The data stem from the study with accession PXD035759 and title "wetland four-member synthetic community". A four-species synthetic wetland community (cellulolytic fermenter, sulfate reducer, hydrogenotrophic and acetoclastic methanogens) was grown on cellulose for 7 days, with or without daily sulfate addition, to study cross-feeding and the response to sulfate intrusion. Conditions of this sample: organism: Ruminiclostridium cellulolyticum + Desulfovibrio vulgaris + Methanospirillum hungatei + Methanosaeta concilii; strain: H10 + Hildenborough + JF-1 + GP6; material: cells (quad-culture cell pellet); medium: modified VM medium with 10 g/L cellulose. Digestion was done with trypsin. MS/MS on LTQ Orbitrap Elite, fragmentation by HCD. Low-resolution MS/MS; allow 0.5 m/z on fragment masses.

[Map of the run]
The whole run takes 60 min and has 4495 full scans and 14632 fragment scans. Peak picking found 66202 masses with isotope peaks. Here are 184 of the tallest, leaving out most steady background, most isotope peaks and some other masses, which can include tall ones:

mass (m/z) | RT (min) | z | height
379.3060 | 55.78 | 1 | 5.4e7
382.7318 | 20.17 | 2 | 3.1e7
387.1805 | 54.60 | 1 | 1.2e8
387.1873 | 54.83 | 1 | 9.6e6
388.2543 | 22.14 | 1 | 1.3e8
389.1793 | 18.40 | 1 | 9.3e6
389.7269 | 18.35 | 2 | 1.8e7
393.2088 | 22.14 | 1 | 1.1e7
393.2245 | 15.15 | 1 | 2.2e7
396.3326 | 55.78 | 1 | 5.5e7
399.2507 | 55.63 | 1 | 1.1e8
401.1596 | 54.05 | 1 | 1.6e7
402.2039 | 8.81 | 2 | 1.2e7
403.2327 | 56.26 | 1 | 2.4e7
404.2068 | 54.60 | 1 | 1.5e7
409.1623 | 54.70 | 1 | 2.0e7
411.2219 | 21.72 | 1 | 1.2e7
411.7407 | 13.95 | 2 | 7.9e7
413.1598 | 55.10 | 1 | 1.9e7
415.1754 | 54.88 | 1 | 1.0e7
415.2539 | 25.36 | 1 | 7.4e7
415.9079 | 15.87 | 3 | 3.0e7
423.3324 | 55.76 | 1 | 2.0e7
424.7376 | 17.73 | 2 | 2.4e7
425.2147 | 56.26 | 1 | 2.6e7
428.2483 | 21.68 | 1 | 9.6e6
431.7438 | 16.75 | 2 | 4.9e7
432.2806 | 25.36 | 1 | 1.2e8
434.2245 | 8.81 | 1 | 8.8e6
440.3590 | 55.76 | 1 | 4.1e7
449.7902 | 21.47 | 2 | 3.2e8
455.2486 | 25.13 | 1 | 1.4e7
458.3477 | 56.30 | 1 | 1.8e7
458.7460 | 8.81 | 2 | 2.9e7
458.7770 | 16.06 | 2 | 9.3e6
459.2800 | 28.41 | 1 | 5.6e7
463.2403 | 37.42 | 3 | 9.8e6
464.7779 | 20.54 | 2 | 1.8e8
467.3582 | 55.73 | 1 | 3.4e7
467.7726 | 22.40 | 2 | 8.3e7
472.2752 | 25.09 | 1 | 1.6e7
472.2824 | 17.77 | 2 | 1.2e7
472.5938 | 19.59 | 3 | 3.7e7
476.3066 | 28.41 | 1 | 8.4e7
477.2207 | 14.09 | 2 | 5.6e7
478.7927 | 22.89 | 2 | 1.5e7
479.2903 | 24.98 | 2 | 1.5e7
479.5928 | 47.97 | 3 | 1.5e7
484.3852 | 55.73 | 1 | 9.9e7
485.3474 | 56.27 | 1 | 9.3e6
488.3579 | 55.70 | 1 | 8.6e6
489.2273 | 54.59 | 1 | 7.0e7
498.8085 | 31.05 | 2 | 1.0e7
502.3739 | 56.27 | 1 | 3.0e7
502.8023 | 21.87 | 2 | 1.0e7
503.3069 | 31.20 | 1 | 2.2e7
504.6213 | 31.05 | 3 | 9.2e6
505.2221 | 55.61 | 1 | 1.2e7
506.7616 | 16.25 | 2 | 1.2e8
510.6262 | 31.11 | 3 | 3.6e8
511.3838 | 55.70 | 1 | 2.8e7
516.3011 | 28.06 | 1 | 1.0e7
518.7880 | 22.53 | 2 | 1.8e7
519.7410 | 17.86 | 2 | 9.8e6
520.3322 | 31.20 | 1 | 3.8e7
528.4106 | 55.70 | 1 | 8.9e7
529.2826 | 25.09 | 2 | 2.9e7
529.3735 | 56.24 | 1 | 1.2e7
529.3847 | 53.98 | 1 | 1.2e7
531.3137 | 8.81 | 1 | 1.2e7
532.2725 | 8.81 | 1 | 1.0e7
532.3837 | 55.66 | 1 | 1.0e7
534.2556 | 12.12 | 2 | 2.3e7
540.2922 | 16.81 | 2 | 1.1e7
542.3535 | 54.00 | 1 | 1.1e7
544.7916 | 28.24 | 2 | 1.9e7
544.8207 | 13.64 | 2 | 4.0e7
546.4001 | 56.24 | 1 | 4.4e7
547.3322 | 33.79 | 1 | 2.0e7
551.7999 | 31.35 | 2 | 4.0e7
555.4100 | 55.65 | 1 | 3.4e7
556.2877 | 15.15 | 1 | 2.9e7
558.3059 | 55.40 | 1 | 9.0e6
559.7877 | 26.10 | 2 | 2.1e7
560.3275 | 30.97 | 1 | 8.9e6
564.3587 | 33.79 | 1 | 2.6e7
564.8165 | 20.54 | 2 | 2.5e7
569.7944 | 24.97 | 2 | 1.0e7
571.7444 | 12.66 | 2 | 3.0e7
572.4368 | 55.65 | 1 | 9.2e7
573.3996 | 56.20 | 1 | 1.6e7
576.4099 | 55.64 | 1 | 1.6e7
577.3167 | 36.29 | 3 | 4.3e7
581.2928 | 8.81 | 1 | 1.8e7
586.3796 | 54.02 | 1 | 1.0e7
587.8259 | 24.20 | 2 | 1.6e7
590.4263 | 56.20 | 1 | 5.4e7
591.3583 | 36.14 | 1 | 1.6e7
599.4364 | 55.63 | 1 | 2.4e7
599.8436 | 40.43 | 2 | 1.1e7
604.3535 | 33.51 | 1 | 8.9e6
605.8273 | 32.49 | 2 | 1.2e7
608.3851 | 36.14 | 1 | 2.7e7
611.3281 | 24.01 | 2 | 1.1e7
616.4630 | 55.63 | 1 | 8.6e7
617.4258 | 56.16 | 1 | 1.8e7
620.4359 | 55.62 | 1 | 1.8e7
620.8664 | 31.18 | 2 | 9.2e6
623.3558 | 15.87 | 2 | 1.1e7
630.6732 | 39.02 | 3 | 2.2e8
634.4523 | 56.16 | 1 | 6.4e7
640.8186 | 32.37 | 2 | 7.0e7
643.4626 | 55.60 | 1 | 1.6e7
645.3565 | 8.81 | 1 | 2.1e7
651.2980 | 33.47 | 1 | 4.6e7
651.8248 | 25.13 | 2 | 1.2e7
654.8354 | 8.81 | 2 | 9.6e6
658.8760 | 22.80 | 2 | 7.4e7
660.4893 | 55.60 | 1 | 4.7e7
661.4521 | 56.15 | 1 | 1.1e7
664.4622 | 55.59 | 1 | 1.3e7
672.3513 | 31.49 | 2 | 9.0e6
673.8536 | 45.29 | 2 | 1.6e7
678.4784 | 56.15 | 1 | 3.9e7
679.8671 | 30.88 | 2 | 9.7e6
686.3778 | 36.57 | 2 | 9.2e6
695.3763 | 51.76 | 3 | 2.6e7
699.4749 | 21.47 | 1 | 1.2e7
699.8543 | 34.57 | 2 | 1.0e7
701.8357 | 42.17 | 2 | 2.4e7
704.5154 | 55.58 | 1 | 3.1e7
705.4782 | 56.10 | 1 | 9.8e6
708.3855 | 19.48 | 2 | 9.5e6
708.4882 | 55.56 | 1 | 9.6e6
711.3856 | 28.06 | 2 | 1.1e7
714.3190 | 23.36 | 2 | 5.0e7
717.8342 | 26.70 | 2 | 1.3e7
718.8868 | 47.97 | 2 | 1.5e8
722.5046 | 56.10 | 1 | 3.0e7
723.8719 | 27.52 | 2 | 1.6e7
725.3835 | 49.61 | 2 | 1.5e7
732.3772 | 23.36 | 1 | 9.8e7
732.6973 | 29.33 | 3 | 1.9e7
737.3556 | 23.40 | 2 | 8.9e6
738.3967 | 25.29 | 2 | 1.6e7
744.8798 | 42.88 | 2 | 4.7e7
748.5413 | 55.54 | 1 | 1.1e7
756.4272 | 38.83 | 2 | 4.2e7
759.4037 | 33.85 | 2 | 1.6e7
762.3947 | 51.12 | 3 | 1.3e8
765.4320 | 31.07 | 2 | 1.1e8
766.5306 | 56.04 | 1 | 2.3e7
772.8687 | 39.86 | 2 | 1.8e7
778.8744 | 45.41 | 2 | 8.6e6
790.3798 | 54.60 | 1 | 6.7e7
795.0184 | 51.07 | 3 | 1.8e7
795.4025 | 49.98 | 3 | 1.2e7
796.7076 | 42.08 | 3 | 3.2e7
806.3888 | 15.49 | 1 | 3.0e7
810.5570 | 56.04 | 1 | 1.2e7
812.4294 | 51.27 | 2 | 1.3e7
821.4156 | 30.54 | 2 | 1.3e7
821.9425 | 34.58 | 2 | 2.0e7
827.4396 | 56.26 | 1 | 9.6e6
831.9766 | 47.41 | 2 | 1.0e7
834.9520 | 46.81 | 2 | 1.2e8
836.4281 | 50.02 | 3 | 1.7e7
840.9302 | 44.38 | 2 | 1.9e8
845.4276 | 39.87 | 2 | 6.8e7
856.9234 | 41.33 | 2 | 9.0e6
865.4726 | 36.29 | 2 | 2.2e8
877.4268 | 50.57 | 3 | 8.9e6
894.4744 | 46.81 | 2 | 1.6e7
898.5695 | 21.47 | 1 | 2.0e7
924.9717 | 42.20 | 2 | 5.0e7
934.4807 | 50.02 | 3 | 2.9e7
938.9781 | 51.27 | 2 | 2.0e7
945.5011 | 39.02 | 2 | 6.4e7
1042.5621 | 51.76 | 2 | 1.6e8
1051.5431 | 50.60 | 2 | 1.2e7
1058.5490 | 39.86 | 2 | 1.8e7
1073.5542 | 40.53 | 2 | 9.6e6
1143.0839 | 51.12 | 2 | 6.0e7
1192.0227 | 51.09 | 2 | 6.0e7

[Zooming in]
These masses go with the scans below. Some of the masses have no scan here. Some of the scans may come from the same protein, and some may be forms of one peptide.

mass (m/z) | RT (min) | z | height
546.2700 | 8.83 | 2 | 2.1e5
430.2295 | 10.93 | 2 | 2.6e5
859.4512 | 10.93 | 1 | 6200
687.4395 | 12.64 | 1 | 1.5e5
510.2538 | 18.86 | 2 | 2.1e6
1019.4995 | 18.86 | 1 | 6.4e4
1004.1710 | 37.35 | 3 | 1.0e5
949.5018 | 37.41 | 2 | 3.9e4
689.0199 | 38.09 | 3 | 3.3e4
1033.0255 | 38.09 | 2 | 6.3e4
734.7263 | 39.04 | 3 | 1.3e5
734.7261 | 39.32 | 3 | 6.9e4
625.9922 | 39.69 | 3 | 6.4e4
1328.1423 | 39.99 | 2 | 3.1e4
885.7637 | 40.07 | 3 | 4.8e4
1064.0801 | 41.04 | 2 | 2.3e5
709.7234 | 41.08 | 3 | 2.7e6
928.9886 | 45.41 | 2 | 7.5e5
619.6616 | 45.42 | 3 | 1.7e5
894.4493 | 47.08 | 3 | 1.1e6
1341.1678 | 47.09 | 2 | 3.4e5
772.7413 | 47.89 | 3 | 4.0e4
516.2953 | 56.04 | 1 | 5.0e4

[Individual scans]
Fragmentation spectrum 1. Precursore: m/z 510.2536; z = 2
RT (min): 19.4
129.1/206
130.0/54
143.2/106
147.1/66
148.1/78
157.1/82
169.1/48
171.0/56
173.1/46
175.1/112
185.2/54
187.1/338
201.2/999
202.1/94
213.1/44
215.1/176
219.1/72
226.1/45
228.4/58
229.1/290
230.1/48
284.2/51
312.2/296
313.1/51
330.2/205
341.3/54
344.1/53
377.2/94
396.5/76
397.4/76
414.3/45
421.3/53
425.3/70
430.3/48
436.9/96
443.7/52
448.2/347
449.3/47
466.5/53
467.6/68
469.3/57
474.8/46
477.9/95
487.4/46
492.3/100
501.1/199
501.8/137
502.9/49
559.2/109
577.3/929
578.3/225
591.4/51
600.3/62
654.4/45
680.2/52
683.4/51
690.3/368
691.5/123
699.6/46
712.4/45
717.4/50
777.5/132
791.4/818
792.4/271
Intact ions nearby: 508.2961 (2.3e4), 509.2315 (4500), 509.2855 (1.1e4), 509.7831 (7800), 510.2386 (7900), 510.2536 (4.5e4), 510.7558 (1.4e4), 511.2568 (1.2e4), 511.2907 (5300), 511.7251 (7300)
Peak annotations: y1-H2O = 157.1; y1 = 175.1; a2 = 201.2; b2 = 229.1; b3-H2O = 312.2; b3 = 330.2; y3 = 377.2; b4-H2O = 425.3; y4-H2O = 430.3; y4 = 448.2; y4 isotope = 449.3; parent-H2O++ = 501.1; y5-H2O = 559.2; y5 = 577.3; y5 isotope = 578.3; y6 = 690.3; y6 isotope = 691.5; b7-H2O = 712.4; y7 = 791.4; y7 isotope = 792.4
Assignment: DITIEASDR
Reliability: almost certain

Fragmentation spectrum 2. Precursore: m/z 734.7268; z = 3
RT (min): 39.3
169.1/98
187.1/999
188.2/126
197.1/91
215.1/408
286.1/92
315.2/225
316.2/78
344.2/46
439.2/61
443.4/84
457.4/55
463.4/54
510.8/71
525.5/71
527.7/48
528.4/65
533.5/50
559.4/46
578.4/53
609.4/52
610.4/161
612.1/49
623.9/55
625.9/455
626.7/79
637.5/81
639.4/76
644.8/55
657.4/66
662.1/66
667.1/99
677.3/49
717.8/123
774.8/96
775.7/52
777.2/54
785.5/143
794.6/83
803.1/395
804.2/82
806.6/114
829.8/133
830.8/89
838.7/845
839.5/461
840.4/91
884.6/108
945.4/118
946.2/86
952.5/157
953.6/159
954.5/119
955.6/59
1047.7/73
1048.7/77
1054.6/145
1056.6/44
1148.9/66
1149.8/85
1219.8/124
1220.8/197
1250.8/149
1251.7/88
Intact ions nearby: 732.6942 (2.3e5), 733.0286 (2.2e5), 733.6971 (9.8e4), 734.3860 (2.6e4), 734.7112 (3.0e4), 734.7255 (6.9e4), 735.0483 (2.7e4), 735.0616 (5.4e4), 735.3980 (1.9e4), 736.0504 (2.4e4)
Peak annotations: b2-H2O = 169.1; b2 = 187.1; b11++ = 525.5; y5 = 578.4; y6 = 677.3; y15++ = 803.1; y7 = 806.6; b10 = 952.5; y8 = 953.6; y8 isotope = 954.5; y9 = 1054.6; y11 = 1250.8; y11 isotope = 1251.7
Assignment: DAEGKPLAGIPVTFEVSESKK
Reliability: almost certain

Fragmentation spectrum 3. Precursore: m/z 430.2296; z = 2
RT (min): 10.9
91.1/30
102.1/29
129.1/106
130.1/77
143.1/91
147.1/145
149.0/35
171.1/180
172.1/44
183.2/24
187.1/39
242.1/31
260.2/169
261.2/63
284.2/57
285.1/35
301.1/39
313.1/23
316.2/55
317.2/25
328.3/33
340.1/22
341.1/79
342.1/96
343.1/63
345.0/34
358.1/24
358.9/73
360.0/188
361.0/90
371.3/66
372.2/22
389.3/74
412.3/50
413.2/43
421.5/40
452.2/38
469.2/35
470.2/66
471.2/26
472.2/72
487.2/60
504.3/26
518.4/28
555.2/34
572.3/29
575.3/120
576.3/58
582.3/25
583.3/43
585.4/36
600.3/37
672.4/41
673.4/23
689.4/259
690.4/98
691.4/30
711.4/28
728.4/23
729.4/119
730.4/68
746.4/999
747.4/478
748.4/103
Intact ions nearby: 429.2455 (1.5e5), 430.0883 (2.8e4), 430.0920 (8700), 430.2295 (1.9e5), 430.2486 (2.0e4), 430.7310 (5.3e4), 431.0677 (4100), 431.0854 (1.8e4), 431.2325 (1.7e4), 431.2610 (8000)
Peak annotations: y1-H2O = 129.1; a2 = 143.1; y1 = 147.1; b2 = 171.1; y2 = 260.2; b4 = 342.1; y3-H2O = 371.3; y3 = 389.3; b5 = 471.2; y4 = 518.4; a6 = 572.3; y5 = 575.3; y5 isotope = 576.3; b6-H2O = 582.3; b6-NH3 = 583.3; b6 = 600.3; y6-NH3 = 672.4; y6-NH3 isotope = 673.4; y6 = 689.4; y6 isotope = 690.4; y7-H2O = 728.4; y7-NH3 = 729.4; y7-NH3 isotope = 730.4; y7 = 746.4; y7 isotope = 747.4
Assignment: IGNGEEIK
Reliability: almost certain

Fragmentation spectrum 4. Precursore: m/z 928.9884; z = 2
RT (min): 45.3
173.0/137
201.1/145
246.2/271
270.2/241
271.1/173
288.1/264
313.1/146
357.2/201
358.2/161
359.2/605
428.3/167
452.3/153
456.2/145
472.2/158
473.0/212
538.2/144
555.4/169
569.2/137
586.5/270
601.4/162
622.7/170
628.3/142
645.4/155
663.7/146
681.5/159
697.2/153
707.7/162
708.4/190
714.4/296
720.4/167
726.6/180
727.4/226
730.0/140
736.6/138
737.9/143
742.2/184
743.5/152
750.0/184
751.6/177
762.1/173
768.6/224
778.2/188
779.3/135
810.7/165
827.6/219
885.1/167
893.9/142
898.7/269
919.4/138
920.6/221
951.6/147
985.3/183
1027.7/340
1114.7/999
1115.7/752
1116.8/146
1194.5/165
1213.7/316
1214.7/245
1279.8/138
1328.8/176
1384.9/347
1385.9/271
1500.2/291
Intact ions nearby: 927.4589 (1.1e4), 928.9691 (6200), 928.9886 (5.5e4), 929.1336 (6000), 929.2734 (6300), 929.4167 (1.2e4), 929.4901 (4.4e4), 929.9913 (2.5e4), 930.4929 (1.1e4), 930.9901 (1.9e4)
Peak annotations: y2 = 246.2; b3-H2O = 270.2; b3 = 288.1; b4 or y3 = 359.2; b5-NH3 = 456.2; y5 = 586.5; y6 = 714.4; b8 = 743.5; y14++ = 750.0; y7 = 827.6; y8 = 898.7; y9 = 1027.7; y10 = 1114.7; y10 isotope = 1115.7; y11 = 1213.7; y11 isotope = 1214.7; y13 = 1384.9; y13 isotope = 1385.9
Assignment: ATDANGNVSEALQNIIVK
Reliability: almost certain

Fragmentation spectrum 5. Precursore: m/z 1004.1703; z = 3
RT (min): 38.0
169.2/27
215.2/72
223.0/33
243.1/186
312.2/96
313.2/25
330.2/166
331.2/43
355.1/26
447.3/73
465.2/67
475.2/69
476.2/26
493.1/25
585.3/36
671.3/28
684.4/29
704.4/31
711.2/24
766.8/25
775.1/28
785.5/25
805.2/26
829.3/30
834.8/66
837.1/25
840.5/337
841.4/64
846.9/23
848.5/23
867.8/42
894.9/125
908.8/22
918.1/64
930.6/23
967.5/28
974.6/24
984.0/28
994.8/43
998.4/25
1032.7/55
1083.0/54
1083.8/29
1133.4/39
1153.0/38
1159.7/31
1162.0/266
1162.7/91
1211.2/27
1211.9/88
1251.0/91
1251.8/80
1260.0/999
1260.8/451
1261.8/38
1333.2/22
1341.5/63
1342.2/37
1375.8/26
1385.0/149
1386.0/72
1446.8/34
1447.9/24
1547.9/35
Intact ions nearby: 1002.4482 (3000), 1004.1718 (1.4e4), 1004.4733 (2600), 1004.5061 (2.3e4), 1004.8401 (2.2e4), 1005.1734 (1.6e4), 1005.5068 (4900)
Peak annotations: a2 = 215.2; b2 = 243.1; b3-H2O = 312.2; b3 = 330.2; b4-H2O = 475.2; b4-H2O isotope = 476.2; b4 = 493.1; y5-H2O = 585.3; b6-H2O = 671.3; y6 = 704.4; y7-H2O = 785.5; b8-H2O = 829.3; y24+++ = 840.5; y25+++ = 894.9; y18++ = 967.5; y9 = 974.6; y21++ = 1133.4; y11 = 1159.7; y22++ = 1162.0; y23++ = 1211.2; y24-H2O++ or y24-NH3++ = 1251.0; y24++ = 1260.0; y13 = 1375.8; y26++ = 1385.0; y14 = 1446.8; y14 isotope = 1447.9; y15 = 1547.9
Assignment: LESYPVGTTEVTWTATDANGNVTTKVQK
Reliability: almost certain

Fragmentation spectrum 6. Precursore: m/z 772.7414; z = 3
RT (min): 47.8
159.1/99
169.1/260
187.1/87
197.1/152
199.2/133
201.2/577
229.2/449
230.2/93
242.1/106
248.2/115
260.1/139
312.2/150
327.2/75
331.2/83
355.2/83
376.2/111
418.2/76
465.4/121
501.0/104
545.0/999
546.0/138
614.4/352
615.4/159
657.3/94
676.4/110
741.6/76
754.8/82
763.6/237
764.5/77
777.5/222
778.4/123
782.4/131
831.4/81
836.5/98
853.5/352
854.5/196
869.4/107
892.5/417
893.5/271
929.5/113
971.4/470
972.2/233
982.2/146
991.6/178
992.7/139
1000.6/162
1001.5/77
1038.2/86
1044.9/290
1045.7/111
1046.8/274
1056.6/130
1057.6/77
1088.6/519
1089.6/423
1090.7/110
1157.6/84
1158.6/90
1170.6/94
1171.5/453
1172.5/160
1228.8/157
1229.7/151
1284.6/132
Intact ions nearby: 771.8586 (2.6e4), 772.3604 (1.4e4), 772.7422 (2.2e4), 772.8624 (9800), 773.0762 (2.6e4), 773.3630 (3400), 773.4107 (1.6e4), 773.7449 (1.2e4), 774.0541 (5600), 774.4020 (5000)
Peak annotations: a2 = 201.2; b2 = 229.2; y2 = 248.2; b3 = 376.2; y4 = 418.2; y10++ = 545.0; y6 = 614.4; y6 isotope = 615.4; y7 = 777.5; y7 isotope = 778.4; y8 = 892.5; y8 isotope = 893.5; y18++ = 971.4; y9 = 991.6; y9 isotope = 992.7; y19++ = 1044.9; y10 = 1088.6; y10 isotope = 1089.6; b10 = 1157.6; b11 = 1228.8; b11 isotope = 1229.7
Assignment: DIFPVKVENN(deam)APVDYPVGITK
Reliability: less likely
Other candidates: DIFPVKVEN(deam)NAPVDYPVGITK, less likely
The fragments leave the site open.

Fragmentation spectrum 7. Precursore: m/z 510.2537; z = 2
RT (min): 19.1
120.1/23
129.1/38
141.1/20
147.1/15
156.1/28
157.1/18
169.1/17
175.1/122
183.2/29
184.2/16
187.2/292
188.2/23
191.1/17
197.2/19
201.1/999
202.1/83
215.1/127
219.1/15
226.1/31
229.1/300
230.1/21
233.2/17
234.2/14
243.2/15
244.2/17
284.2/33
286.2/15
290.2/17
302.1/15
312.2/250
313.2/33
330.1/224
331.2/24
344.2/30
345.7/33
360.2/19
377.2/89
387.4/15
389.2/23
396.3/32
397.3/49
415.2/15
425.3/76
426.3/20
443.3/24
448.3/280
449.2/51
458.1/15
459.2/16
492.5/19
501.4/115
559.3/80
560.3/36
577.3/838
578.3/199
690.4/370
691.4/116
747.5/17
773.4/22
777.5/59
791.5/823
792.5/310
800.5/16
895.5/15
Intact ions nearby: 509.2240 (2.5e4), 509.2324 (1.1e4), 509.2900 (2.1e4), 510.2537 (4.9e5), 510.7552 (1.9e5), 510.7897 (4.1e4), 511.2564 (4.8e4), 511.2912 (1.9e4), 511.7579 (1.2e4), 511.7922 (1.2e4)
Same precursor as scan 1 and at about the same time. The peaks in common include scan 1's b2, b3, y1, y3, y4, y5, y6 and y7.
Peak annotations: y1 = 175.1; a2 = 201.1; b2 = 229.1; y2 = 290.2; b3-H2O = 312.2; b3 = 330.1; y6++ = 345.7; y3 = 377.2; y7++ = 396.3; b4-H2O = 425.3; b4 = 443.3; y4 = 448.3; y4 isotope = 449.2; parent-H2O++ = 501.4; y5-H2O = 559.3; y5 = 577.3; y5 isotope = 578.3; y6 = 690.4; y6 isotope = 691.4; y7-H2O = 773.4; y7 = 791.5; y7 isotope = 792.5
Assignment: DITIEASDR
Reliability: almost certain

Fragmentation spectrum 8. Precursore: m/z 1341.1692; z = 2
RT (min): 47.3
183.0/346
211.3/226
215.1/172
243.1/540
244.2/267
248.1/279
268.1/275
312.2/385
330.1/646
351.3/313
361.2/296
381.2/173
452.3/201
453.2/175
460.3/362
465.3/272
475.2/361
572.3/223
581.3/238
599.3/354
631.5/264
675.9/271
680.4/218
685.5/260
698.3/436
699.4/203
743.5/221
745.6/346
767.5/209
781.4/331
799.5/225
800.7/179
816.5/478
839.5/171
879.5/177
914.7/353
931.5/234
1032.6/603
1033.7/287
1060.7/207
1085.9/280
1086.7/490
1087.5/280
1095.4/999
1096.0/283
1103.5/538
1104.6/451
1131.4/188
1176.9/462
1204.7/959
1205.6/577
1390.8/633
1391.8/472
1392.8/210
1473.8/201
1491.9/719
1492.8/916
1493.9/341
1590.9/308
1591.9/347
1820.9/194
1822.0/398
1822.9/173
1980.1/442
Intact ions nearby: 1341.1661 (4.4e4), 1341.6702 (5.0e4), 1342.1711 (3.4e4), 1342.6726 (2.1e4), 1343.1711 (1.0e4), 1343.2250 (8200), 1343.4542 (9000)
Peak annotations: a2 = 215.1; b2 = 243.1; y2 = 248.1; b3-H2O = 312.2; b3 = 330.1; y3 = 361.2; y4 = 460.3; a4 = 465.3; b4-H2O = 475.2; b5-H2O = 572.3; y6 = 631.5; b6-H2O = 685.5; y7 = 745.6; y8-NH3 = 799.5; y8 = 816.5; y9 = 931.5; y10 = 1032.6; y10 isotope = 1033.7; y21++ = 1095.4; y11 = 1103.5; y11 isotope = 1104.6; y22++ = 1176.9; y12 = 1204.7; y12 isotope = 1205.6; y13 = 1390.8; y13 isotope = 1391.8; y14-H2O = 1473.8; y14 = 1491.9; y15 = 1590.9; y15 isotope = 1591.9; y17 = 1820.9
Assignment: LESYPLGTTEVTWTATDANGNVITK
Reliability: almost certain

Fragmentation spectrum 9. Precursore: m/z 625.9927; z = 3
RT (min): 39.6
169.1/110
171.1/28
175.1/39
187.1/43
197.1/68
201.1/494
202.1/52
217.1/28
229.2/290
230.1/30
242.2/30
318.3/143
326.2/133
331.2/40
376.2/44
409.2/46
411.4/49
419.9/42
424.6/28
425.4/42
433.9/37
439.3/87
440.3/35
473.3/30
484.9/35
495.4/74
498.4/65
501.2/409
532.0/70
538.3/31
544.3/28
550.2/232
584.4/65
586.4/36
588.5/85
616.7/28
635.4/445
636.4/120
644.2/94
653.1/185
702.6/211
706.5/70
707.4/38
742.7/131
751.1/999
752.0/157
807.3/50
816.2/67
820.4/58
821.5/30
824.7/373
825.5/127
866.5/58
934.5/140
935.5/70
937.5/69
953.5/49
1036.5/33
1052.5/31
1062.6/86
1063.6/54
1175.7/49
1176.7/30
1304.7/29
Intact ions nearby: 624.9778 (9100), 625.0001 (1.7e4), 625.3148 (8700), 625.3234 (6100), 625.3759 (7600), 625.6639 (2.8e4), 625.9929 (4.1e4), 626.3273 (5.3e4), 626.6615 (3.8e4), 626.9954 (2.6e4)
Peak annotations: y1 = 175.1; a2 = 201.1; b2 = 229.2; y5++ = 318.3; b3 = 376.2; y3 = 409.2; b4 = 473.3; y13+++ = 501.2; y9++ = 532.0; y4 = 538.3; y14+++ = 550.2; y10++ = 588.5; y5 = 635.4; y5 isotope = 636.4; y11-H2O++ = 644.2; y11++ = 653.1; y12++ = 702.6; y6 = 706.5; y6 isotope = 707.4; y13++ = 751.1; y7 = 820.4; y7 isotope = 821.5; y14++ = 824.7; y8 = 934.5; y8 isotope = 935.5; y9 = 1062.6; y9 isotope = 1063.6; y10 = 1175.7; y10 isotope = 1176.7; y11 = 1304.7
Assignment: DIFPVEIKNNAPEAYR
Reliability: almost certain

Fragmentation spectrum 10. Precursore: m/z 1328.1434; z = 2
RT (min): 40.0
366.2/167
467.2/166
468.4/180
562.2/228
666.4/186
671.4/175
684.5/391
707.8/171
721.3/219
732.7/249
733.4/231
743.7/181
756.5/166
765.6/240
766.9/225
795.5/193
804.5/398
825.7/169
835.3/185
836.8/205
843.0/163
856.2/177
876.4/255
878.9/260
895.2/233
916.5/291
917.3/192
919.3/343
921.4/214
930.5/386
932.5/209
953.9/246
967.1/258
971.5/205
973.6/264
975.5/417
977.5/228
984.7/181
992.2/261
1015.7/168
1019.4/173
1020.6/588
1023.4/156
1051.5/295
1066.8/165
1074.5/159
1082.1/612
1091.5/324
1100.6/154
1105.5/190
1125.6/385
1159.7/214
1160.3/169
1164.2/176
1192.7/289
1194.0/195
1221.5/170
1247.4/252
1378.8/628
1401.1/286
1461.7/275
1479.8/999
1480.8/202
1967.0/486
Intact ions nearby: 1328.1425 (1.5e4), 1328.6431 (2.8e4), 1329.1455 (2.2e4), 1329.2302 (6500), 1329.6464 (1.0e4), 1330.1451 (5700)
Compared with scan 5, the neutral mass is about 355.22 Da lighter. Moved by the same mass, divided by the ion's charge: scan 5's y11 to 804.5 (y8 here), y13 to 1020.6 (y10 here), y14 to 1091.5 (y11 here), y15 to 1192.7 (y12 here), y24++ to 1082.1 (y21++ here).
Peak annotations: y5 or a5 = 562.2; b6-H2O = 671.4; y7 = 733.4; y8 = 804.5; y9 = 919.3; b9-H2O = 930.5; y10 = 1020.6; y11-NH3 = 1074.5; y21++ = 1082.1; y11 = 1091.5; y12 = 1192.7; y13 = 1378.8; y14-H2O = 1461.7; y14 = 1479.8; y14 isotope = 1480.8; y19 = 1967.0
Assignment: LESYPVGTTEVTWTATDANGNVTTK
Reliability: highly likely

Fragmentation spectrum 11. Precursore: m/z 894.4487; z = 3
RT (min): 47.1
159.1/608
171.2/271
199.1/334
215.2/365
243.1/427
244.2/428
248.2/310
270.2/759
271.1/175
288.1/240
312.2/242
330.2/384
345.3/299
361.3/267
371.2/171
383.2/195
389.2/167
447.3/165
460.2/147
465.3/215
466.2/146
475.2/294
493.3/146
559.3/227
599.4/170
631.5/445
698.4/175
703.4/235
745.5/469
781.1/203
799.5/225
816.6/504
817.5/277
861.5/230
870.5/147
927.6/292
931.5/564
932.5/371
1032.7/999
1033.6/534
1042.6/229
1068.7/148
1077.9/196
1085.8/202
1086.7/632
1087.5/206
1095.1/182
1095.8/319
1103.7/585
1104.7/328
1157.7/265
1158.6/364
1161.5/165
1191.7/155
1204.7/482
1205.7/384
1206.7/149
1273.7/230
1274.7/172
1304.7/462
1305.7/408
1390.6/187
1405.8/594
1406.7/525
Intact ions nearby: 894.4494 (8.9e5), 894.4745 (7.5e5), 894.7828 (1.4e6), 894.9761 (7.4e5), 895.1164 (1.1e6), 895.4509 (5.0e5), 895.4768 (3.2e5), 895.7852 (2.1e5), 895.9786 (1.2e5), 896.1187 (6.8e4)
Same neutral mass as scan 8, at another charge and at about the same time. Recurring here: scan 8's y7, y8, y9, y10, y11, y12, y13 and y21++.
Peak annotations: immonium W = 159.1; a2 = 215.2; b2 = 243.1; y2 = 248.2; b3-H2O = 312.2; b3 = 330.2; y3 = 361.3; y4 = 460.2; a4 = 465.3; b4-H2O = 475.2; b4 = 493.3; y6 = 631.5; b6 = 703.4; y7 = 745.5; b14-H2O++ = 781.1; y8-NH3 = 799.5; y8 = 816.6; y8 isotope = 817.5; b8 = 861.5; y9 = 931.5; y9 isotope = 932.5; y10 = 1032.7; y10 isotope = 1033.6; y21++ = 1095.1; y11 = 1103.7; y11 isotope = 1104.7; b22++ = 1161.5; y12 = 1204.7; y12 isotope = 1205.7; b12-H2O = 1273.7; b12-H2O isotope = 1274.7; y13 = 1390.6
Assignment: LESYPLGTTEVTWTATDANGNVITK
Reliability: almost certain

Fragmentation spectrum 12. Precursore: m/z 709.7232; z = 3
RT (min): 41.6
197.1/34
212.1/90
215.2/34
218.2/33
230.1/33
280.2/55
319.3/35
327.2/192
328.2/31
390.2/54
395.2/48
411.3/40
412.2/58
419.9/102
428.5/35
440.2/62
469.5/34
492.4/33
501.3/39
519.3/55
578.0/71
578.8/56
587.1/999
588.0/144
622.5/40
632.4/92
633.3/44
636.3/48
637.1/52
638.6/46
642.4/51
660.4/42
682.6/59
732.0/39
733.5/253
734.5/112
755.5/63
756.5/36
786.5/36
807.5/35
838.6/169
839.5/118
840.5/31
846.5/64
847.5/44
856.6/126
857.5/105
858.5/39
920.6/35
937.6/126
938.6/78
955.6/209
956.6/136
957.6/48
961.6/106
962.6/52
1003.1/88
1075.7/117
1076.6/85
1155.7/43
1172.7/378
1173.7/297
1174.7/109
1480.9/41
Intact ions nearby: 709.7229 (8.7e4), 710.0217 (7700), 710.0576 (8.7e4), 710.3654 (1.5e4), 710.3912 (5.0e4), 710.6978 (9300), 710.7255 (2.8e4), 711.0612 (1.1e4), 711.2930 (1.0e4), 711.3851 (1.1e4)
Peak annotations: y2 = 218.2; y3 = 319.3; y4 = 390.2; b8-H2O++ = 419.9; y5-H2O = 501.3; y5 = 519.3; y11-H2O++ = 578.0; y11++ = 587.1; y6 or b12-H2O++ = 632.4; b6 = 642.4; y7 = 733.5; y7 isotope = 734.5; b7 = 755.5; b7 isotope = 756.5; b8-H2O = 838.6; y8 = 846.5; y8 isotope = 847.5; b8 = 856.6; b9-H2O = 937.6; b9 or b18++ = 955.6; y9 = 961.6; y9 isotope = 962.6; y10 = 1075.7; y10 isotope = 1076.6; y11-NH3 = 1155.7; y11 = 1172.7; y11 isotope = 1173.7
Assignment: DTTKPVLTVPNDITLEATAK
Reliability: almost certain

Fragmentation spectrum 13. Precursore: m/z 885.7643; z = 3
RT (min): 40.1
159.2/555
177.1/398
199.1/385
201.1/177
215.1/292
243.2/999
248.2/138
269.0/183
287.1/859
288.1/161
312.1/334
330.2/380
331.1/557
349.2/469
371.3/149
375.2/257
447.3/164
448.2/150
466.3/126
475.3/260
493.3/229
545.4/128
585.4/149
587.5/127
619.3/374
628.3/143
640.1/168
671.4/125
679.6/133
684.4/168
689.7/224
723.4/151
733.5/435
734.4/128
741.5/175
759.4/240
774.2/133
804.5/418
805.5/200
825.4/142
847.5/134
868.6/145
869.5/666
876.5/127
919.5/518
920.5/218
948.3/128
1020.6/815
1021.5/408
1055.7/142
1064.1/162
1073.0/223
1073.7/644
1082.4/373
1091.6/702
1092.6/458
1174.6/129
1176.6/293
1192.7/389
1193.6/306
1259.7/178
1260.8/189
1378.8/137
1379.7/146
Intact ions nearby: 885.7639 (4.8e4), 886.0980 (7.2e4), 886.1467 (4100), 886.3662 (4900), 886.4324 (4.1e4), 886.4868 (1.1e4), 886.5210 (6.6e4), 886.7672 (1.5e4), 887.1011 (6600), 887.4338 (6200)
Same neutral mass as scan 10, in a different charge state and at about the same time. The peaks in common include that scan's y7, y8, y9, y10, y11, y12, y13 and y21++.
Peak annotations: immonium W = 159.2; a2 = 215.1; b2 = 243.2; y2 = 248.2; b3 = 330.2; y3 = 349.2; b4-H2O = 475.3; b4 = 493.3; y5-NH3 = 545.4; y6 = 619.3; b6-H2O = 671.4; b13-H2O++ = 723.4; y7 = 733.5; y7 isotope = 734.4; y8 = 804.5; y8 isotope = 805.5; b8 = 847.5; y9 = 919.5; y9 isotope = 920.5; y10 = 1020.6; y10 isotope = 1021.5; y21++ = 1082.4; y11 = 1091.6; y11 isotope = 1092.6; y12-H2O = 1174.6; b11 = 1176.6; y12 = 1192.7; y12 isotope = 1193.6; b12-H2O = 1259.7; y13 = 1378.8; y13 isotope = 1379.7
Assignment: LESYPVGTTEVTWTATDANGNVTTK
Reliability: almost certain

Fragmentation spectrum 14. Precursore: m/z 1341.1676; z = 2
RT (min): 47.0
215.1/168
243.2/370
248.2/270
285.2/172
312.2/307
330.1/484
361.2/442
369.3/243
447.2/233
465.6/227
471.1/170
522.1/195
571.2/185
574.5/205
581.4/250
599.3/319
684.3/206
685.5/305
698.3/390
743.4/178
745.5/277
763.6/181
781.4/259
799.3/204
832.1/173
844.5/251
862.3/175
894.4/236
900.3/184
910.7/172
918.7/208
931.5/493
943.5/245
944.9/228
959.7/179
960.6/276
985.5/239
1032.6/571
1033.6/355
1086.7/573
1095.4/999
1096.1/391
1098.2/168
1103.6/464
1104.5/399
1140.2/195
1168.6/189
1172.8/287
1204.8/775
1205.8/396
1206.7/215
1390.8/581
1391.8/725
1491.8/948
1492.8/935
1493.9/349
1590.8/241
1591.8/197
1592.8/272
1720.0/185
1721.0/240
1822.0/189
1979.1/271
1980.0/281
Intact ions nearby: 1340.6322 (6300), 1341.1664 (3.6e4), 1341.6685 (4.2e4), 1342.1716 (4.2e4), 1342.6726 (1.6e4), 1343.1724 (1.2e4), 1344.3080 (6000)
Same precursor as scan 8 and at about the same time. Recurring here: that scan's y9, y10, y11, y12, y13, y14, y15 and y21++.
Peak annotations: a2 = 215.1; b2 = 243.2; y2 = 248.2; b3-H2O = 312.2; b3 = 330.1; y3 = 361.2; y5 = 574.5; b6-H2O = 685.5; y7 = 745.5; y9 = 931.5; y10 = 1032.6; y10 isotope = 1033.6; y21++ = 1095.4; y11 = 1103.6; y11 isotope = 1104.5; y12 = 1204.8; y12 isotope = 1205.8; y13 = 1390.8; y14 = 1491.8; y14 isotope = 1492.8; y15 = 1590.8; y15 isotope = 1591.8; y16 = 1720.0; y16 isotope = 1721.0; y19 = 1979.1; y19 isotope = 1980.0
Assignment: LESYPLGTTEVTWTATDANGNVITK
Reliability: almost certain

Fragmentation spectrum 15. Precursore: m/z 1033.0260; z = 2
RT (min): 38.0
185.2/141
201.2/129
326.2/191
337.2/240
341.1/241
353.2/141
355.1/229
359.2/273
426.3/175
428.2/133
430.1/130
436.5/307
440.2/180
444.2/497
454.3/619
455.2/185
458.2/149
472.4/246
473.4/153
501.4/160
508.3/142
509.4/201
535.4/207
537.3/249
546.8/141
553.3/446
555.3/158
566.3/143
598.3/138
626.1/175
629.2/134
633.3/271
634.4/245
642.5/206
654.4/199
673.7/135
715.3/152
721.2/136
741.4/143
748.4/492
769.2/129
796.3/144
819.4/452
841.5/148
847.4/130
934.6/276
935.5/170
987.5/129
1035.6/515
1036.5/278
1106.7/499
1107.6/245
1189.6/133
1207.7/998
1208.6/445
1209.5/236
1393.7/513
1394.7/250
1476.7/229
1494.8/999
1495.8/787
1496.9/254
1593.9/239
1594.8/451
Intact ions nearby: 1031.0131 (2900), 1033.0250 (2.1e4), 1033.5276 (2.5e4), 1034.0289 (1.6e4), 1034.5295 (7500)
Peak annotations: b4-H2O = 355.1; b5-H2O = 454.3; b5-H2O isotope = 455.2; b5 = 472.4; b6-H2O = 553.3; y6 = 633.3; b7-H2O = 654.4; y7 = 748.4; y8 = 819.4; y9 = 934.6; y9 isotope = 935.5; y10 = 1035.6; y10 isotope = 1036.5; y11 = 1106.7; y11 isotope = 1107.6; y12-H2O = 1189.6; y12 = 1207.7; y12 isotope = 1208.6; y13 = 1393.7; y13 isotope = 1394.7; y14-H2O = 1476.7; y14 = 1494.8; y14 isotope = 1495.8; y15 = 1593.9
Assignment: LGTTVVTWTATDAN(deam)GNTITK
Reliability: highly likely
Other candidates: LGTTVVTWTATDANGN(deam)TITK, less likely
The fragments leave the site open.

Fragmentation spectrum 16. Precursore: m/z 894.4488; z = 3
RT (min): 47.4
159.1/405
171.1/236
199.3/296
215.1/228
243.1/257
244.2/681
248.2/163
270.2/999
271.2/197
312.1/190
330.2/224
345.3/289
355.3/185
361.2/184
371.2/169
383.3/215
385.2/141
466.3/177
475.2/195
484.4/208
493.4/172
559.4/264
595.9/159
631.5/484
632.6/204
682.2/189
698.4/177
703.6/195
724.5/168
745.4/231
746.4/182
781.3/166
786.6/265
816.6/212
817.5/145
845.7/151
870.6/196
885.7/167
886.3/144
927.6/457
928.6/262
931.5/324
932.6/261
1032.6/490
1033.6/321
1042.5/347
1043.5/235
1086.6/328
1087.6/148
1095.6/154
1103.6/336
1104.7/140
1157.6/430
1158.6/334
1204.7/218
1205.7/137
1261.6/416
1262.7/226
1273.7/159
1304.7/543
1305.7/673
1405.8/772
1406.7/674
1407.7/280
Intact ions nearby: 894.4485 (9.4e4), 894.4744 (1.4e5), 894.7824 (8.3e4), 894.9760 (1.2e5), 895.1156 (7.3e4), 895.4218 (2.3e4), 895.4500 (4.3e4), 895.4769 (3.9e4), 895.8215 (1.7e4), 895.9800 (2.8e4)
The same precursor as scan 11 and at about the same time. Shared peaks include scan 11's y3, y6, y7, y8, y9, y10, y11 and y12.
Peak annotations: immonium W = 159.1; a2 = 215.1; b2 = 243.1; y2 = 248.2; b3-H2O = 312.1; b3 = 330.2; y3 = 361.2; y9++ = 466.3; b4-H2O = 475.2; b4 = 493.4; y6 = 631.5; y6 isotope = 632.6; b6 = 703.6; y7 = 745.4; y8 = 816.6; y8 isotope = 817.5; y9 = 931.5; y10 = 1032.6; y10 isotope = 1033.6; y11 = 1103.6; y11 isotope = 1104.7; y12 = 1204.7; y12 isotope = 1205.7; b12-H2O = 1273.7
Assignment: LESYPLGTTEVTWTATDANGNVITK
Reliability: almost certain

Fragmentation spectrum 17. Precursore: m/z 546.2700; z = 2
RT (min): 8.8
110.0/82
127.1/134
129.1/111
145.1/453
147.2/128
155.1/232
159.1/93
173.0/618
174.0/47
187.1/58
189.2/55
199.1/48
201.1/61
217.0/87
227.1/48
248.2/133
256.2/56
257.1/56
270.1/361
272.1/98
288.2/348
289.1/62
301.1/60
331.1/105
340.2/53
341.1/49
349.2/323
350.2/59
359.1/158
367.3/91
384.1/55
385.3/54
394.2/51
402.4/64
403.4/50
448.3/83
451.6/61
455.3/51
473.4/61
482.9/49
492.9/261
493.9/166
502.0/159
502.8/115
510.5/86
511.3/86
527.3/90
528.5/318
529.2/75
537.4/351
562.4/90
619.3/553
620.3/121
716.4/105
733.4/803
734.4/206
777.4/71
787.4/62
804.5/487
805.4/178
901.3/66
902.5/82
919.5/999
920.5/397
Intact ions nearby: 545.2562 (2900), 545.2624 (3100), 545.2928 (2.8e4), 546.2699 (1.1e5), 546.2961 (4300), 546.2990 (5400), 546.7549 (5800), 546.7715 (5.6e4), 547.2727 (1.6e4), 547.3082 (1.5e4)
Relative to scan 13, this peptide measures about 1563.75 Da lighter. Recurring here: that scan's y2, y3, y6, y7, y8 and y9.
Peak annotations: y1-H2O = 129.1; a2 = 145.1; y1 = 147.2; b2-H2O = 155.1; b2 = 173.0; y2 = 248.2; b3-H2O = 270.1; b3 = 288.2; a4 = 331.1; y3 = 349.2; y3 isotope = 350.2; b4 = 359.1; y7++ = 367.3; y4 = 448.3; b5-H2O = 455.3; b5 = 473.4; parent-H2O++ = 537.4; y5 = 562.4; y6 = 619.3; y6 isotope = 620.3; y7-NH3 = 716.4; y7 = 733.4; y7 isotope = 734.4; y8-NH3 = 787.4; y8 = 804.5; y8 isotope = 805.4; y9-NH3 = 902.5; y9 = 919.5; y9 isotope = 920.5
Assignment: ATDANGNVTTK
Reliability: almost certain

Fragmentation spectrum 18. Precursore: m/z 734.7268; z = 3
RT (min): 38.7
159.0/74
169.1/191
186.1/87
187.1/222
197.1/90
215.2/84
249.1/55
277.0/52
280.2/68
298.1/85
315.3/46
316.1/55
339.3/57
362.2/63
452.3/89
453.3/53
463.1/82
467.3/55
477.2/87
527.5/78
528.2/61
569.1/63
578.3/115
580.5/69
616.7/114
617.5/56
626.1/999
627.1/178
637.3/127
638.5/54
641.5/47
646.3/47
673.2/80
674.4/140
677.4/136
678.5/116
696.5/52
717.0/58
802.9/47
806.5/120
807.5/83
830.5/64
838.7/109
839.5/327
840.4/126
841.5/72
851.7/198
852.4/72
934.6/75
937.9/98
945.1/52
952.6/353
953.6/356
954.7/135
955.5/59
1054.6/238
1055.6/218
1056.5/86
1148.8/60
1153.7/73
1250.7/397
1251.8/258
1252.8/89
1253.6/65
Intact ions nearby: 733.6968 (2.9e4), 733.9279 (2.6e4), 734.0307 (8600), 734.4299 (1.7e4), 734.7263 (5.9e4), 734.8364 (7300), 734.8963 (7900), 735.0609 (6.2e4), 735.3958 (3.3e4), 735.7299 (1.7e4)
The same precursor as scan 2. Recurring here: scan 2's b10, y5, y6, y7, y8, y9, y11 and y15++.
Peak annotations: b2-H2O = 169.1; b2 = 187.1; b3-H2O = 298.1; b3 = 316.1; y6++ = 339.3; y3 = 362.2; b10++ or y8++ = 477.2; y5 = 578.3; y11++ = 626.1; y6 = 677.4; y15++ = 802.9; y7 = 806.5; b9 = 839.5; b9 isotope = 840.4; y16++ = 851.7; b10-H2O = 934.6; b10 = 952.6; y8 = 953.6; y8 isotope = 954.7; y9 = 1054.6; b12 = 1148.8; y10 = 1153.7; y11 = 1250.7; y11 isotope = 1251.8
Assignment: DAEGKPLAGIPVTFEVSESKK
Reliability: almost certain

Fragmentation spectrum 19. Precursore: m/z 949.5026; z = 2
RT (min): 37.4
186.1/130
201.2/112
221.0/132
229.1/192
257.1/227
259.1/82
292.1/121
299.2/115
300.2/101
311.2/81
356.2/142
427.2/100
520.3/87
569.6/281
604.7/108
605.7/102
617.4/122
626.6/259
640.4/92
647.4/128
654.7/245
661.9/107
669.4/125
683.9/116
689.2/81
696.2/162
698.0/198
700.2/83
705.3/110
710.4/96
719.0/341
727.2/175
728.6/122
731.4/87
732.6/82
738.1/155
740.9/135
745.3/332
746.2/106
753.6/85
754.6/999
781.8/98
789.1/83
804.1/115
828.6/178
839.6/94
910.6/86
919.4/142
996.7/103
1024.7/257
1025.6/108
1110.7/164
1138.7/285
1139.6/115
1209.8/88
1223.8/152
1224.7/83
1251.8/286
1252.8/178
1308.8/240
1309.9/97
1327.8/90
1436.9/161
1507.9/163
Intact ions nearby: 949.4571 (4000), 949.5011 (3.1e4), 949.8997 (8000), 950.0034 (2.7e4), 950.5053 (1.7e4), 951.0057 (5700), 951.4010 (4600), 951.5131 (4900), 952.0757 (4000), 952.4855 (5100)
Peak annotations: a2 = 201.2; y2 = 221.0; b2 = 229.1; y3 = 292.1; b3 = 300.2; b12++ = 626.6; y7 = 647.4; b7-NH3 = 710.4; b14++ = 719.0; b15++ = 754.6; b8 = 828.6; a10 = 996.7; b10 = 1024.7; b10 isotope = 1025.6; a11 = 1110.7; b11 = 1138.7; b11 isotope = 1139.6; a12 = 1223.8; b12 = 1251.8; b12 isotope = 1252.8; b13 = 1308.8; b13 isotope = 1309.9; y13 = 1327.8; b14 = 1436.9; b15 = 1507.9
Assignment: VEATGIRTPVNIGQAVASD
Reliability: almost certain

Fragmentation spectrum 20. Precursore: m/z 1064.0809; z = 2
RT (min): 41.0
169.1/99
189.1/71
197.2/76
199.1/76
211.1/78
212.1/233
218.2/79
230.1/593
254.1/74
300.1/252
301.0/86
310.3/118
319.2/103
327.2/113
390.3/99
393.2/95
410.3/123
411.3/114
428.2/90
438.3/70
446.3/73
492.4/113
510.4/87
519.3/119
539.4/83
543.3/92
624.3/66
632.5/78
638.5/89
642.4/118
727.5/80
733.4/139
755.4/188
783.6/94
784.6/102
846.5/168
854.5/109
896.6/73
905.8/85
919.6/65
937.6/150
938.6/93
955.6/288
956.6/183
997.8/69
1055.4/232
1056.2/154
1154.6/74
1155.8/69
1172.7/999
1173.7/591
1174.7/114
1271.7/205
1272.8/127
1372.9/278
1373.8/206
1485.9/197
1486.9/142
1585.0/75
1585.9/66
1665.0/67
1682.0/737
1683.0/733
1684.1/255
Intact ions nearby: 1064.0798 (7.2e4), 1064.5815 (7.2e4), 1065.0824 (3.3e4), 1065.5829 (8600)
The same neutral mass as scan 12, at another charge. Recurring here: scan 12's b7, y2, y3, y4, y5, y7, y8 and y11.
Peak annotations: a2 = 189.1; b2-H2O = 199.1; y2 = 218.2; b3-H2O = 300.1; y3 = 319.2; y4 = 390.3; b4-H2O = 428.2; b4 = 446.3; y5 = 519.3; b5 = 543.3; b6-H2O = 624.3; y6 = 632.5; b6 = 642.4; a7 = 727.5; y7 = 733.4; b7 = 755.4; y8 = 846.5; y17++ = 905.8; b9-H2O = 937.6; b9 = 955.6; b9 isotope = 956.6; y19-H2O++ = 997.8; parent-H2O++ = 1055.4; y11-H2O = 1154.6; y11 = 1172.7; y11 isotope = 1173.7; y12 = 1271.7; y12 isotope = 1272.8; y13 = 1372.9; y13 isotope = 1373.8; y14 = 1485.9; y14 isotope = 1486.9; y15 = 1585.0; y15 isotope = 1585.9; y16-NH3 = 1665.0; y16 = 1682.0; y16 isotope = 1683.0
Assignment: DTTKPVLTVPNDITLEATAK
Reliability: almost certain

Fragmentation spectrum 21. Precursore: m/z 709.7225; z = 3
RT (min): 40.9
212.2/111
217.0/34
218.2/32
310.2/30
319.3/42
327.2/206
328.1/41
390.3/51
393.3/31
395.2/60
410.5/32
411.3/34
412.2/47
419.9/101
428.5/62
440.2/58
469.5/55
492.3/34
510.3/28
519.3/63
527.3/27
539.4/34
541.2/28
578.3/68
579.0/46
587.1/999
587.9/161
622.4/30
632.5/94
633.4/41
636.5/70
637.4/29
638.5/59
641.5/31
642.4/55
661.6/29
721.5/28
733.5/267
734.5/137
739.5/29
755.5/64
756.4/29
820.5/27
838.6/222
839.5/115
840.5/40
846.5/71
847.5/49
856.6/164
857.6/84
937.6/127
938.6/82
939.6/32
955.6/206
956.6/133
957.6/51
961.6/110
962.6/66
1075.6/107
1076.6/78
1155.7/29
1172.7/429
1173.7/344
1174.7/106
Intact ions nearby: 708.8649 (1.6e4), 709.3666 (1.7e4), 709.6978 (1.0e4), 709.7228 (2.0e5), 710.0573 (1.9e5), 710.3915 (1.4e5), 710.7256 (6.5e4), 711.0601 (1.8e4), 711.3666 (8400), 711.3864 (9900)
The same neutral mass as scan 20, in a different charge state and at about the same time. Recurring here: that scan's b7, y3, y4, y5, y6, y7, y8 and y11.
Peak annotations: y3 = 319.3; y4 = 390.3; b8-H2O++ = 419.9; y5 = 519.3; y11++ = 587.1; y6 = 632.5; y6 isotope = 633.4; y12++ = 636.5; b12++ = 641.5; b6 = 642.4; y7 = 733.5; y7 isotope = 734.5; b7 = 755.5; b7 isotope = 756.4; b8-H2O = 838.6; y8 = 846.5; y8 isotope = 847.5; b8 = 856.6; b8 isotope = 857.6; b9-H2O = 937.6; b9 or b18++ = 955.6; y9 = 961.6; y9 isotope = 962.6; y10 = 1075.6; y10 isotope = 1076.6; y11-NH3 = 1155.7; y11 = 1172.7; y11 isotope = 1173.7
Assignment: DTTKPVLTVPNDITLEATAK
Reliability: almost certain

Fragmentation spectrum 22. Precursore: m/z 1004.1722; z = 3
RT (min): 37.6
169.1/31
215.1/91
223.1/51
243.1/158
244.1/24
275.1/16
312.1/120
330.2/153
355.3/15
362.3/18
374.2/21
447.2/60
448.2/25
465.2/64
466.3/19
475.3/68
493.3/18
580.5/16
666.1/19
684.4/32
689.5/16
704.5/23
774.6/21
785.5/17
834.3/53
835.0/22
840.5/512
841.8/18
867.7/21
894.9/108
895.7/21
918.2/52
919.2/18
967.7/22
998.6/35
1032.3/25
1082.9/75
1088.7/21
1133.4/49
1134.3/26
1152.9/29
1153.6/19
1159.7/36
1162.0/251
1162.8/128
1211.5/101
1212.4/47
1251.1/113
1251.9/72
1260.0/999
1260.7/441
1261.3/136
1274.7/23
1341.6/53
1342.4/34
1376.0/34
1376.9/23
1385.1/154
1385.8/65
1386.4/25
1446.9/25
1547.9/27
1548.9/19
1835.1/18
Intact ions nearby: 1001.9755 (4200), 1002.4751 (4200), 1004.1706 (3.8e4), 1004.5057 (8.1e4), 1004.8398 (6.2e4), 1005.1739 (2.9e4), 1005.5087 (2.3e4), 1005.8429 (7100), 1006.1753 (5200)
Same precursor as scan 5 and at about the same time. Shared peaks include that scan's y18++, y21++, y22++, y23++, y24++, y24+++, y25+++ and y26++.
Peak annotations: a2 = 215.1; b2 = 243.1; y2 = 275.1; b3-H2O = 312.1; b3 = 330.2; y3 = 374.2; a4 = 465.2; b4-H2O = 475.3; b4 = 493.3; y6 = 704.5; y24+++ = 840.5; y16++ = 867.7; y25+++ = 894.9; y18++ = 967.7; y19++ = 1032.3; y20++ = 1082.9; y10 = 1088.7; y21++ = 1133.4; y11 = 1159.7; y22++ = 1162.0; y23++ = 1211.5; y24-H2O++ or y24-NH3++ = 1251.1; y24++ = 1260.0; b12-NH3 = 1260.7; y12 = 1274.7; y25++ = 1341.6; y26++ = 1385.1; y14 = 1446.9; y15 = 1547.9; y15 isotope = 1548.9; y17 = 1835.1
Assignment: LESYPVGTTEVTWTATDANGNVTTKVQK
Reliability: almost certain

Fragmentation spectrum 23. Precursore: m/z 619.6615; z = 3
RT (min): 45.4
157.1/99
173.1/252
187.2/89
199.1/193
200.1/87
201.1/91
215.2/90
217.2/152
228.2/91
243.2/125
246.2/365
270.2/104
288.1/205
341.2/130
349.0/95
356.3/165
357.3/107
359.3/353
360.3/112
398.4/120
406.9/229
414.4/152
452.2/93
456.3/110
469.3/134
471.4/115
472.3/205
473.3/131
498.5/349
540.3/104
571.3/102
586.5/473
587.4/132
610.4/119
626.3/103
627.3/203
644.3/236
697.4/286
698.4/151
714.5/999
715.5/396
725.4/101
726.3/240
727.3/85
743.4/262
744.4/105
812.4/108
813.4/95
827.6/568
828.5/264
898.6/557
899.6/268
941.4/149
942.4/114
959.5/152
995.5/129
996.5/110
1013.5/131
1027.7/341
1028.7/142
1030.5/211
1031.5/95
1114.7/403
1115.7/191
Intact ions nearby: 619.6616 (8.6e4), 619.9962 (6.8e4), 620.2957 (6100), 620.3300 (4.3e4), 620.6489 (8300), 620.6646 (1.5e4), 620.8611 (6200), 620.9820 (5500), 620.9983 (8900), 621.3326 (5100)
Same neutral mass as scan 4, in a different charge state and at about the same time. Recurring here: that scan's b8, y2, y5, y6, y7, y8, y9 and y10.
Peak annotations: b2 = 173.1; y2-H2O = 228.2; y2 = 246.2; b3-H2O = 270.2; b3 = 288.1; b4-H2O or y3-H2O = 341.2; y3 or b4 = 359.3; b9-H2O++ = 406.9; y7++ = 414.4; b5-NH3 = 456.3; b10-H2O++ = 471.4; y4 = 472.3; y5 = 586.5; y5 isotope = 587.4; b7-H2O = 626.3; b7-NH3 or b13-H2O++ = 627.3; b7 = 644.3; y6-NH3 = 697.4; y6-NH3 isotope = 698.4; y6 = 714.5; y6 isotope = 715.5; b8-H2O = 725.4; b8-NH3 = 726.3; b8-NH3 isotope = 727.3; b8 = 743.4; b8 isotope = 744.4; b9-H2O = 812.4; y7 = 827.6; y7 isotope = 828.5; y8 = 898.6; y8 isotope = 899.6; b10-H2O = 941.4; b10-H2O isotope = 942.4; b10 = 959.5; y9 = 1027.7; y9 isotope = 1028.7; b11 = 1030.5; b11 isotope = 1031.5; y10 = 1114.7; y10 isotope = 1115.7
Assignment: ATDANGNVSEALQNIIVK
Reliability: almost certain

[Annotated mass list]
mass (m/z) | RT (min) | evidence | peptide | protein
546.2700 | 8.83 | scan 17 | ATDANGNVTTK | Type 3a cellulose-binding domain protein (B8I218)
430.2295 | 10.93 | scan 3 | IGNGEEIK | Type 3a cellulose-binding domain protein (B8I218)
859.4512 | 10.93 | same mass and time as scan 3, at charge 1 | IGNGEEIK | Type 3a cellulose-binding domain protein (B8I218)
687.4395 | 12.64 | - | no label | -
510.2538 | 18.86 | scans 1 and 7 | DITIEASDR | Type 3a cellulose-binding domain protein (B8I218)
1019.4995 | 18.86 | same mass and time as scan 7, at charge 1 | DITIEASDR | Type 3a cellulose-binding domain protein (B8I218)
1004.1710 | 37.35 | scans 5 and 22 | LESYPVGTTEVTWTATDANGNVTTKVQK | Type 3a cellulose-binding domain protein (B8I218)
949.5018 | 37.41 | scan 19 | VEATGIRTPVNIGQAVASD | Type 3a cellulose-binding domain protein (B8I218)
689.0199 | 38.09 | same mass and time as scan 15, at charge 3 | LGTTVVTWTATDAN(deam)GNTITK (site uncertain) | Type 3a cellulose-binding domain protein (B8I218)
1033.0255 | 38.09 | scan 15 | LGTTVVTWTATDAN(deam)GNTITK (site uncertain) | Type 3a cellulose-binding domain protein (B8I218)
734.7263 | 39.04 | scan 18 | DAEGKPLAGIPVTFEVSESKK | Type 3a cellulose-binding domain protein (B8I218)
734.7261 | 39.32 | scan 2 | DAEGKPLAGIPVTFEVSESKK | Type 3a cellulose-binding domain protein (B8I218)
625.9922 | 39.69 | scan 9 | DIFPVEIKNNAPEAYR | Type 3a cellulose-binding domain protein (B8I218)
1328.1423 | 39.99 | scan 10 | LESYPVGTTEVTWTATDANGNVTTK | Type 3a cellulose-binding domain protein (B8I218)
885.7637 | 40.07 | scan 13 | LESYPVGTTEVTWTATDANGNVTTK | Type 3a cellulose-binding domain protein (B8I218)
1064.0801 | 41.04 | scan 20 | DTTKPVLTVPNDITLEATAK | Type 3a cellulose-binding domain protein (B8I218)
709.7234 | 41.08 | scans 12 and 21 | DTTKPVLTVPNDITLEATAK | Type 3a cellulose-binding domain protein (B8I218)
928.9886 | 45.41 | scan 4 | ATDANGNVSEALQNIIVK | Type 3a cellulose-binding domain protein (B8I218)
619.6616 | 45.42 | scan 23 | ATDANGNVSEALQNIIVK | Type 3a cellulose-binding domain protein (B8I218)
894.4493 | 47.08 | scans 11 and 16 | LESYPLGTTEVTWTATDANGNVITK | Type 3a cellulose-binding domain protein (B8I218)
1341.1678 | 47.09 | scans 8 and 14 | LESYPLGTTEVTWTATDANGNVITK | Type 3a cellulose-binding domain protein (B8I218)
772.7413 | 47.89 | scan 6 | DIFPVKVENN(deam)APVDYPVGITK (only a guess) | Type 3a cellulose-binding domain protein (B8I218), if the peptide is right
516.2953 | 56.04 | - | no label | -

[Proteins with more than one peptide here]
- Scans 1, 2, 3, 4, 5, 7, 8, 9, 10, 11, 12, 13, 14, 15, 16, 17, 18, 19, 20, 21, 22 and 23: 12 peptides of Type 3a cellulose-binding domain protein (Ccel_1491, B8I218). These scans cover residues 101-121, 322-329, 669-679, 698-706, 853-871, 1046-1083, 1096-1131, 1182-1209 and 1257-1281 of its 2344 residues. Scan 6 may belong here too.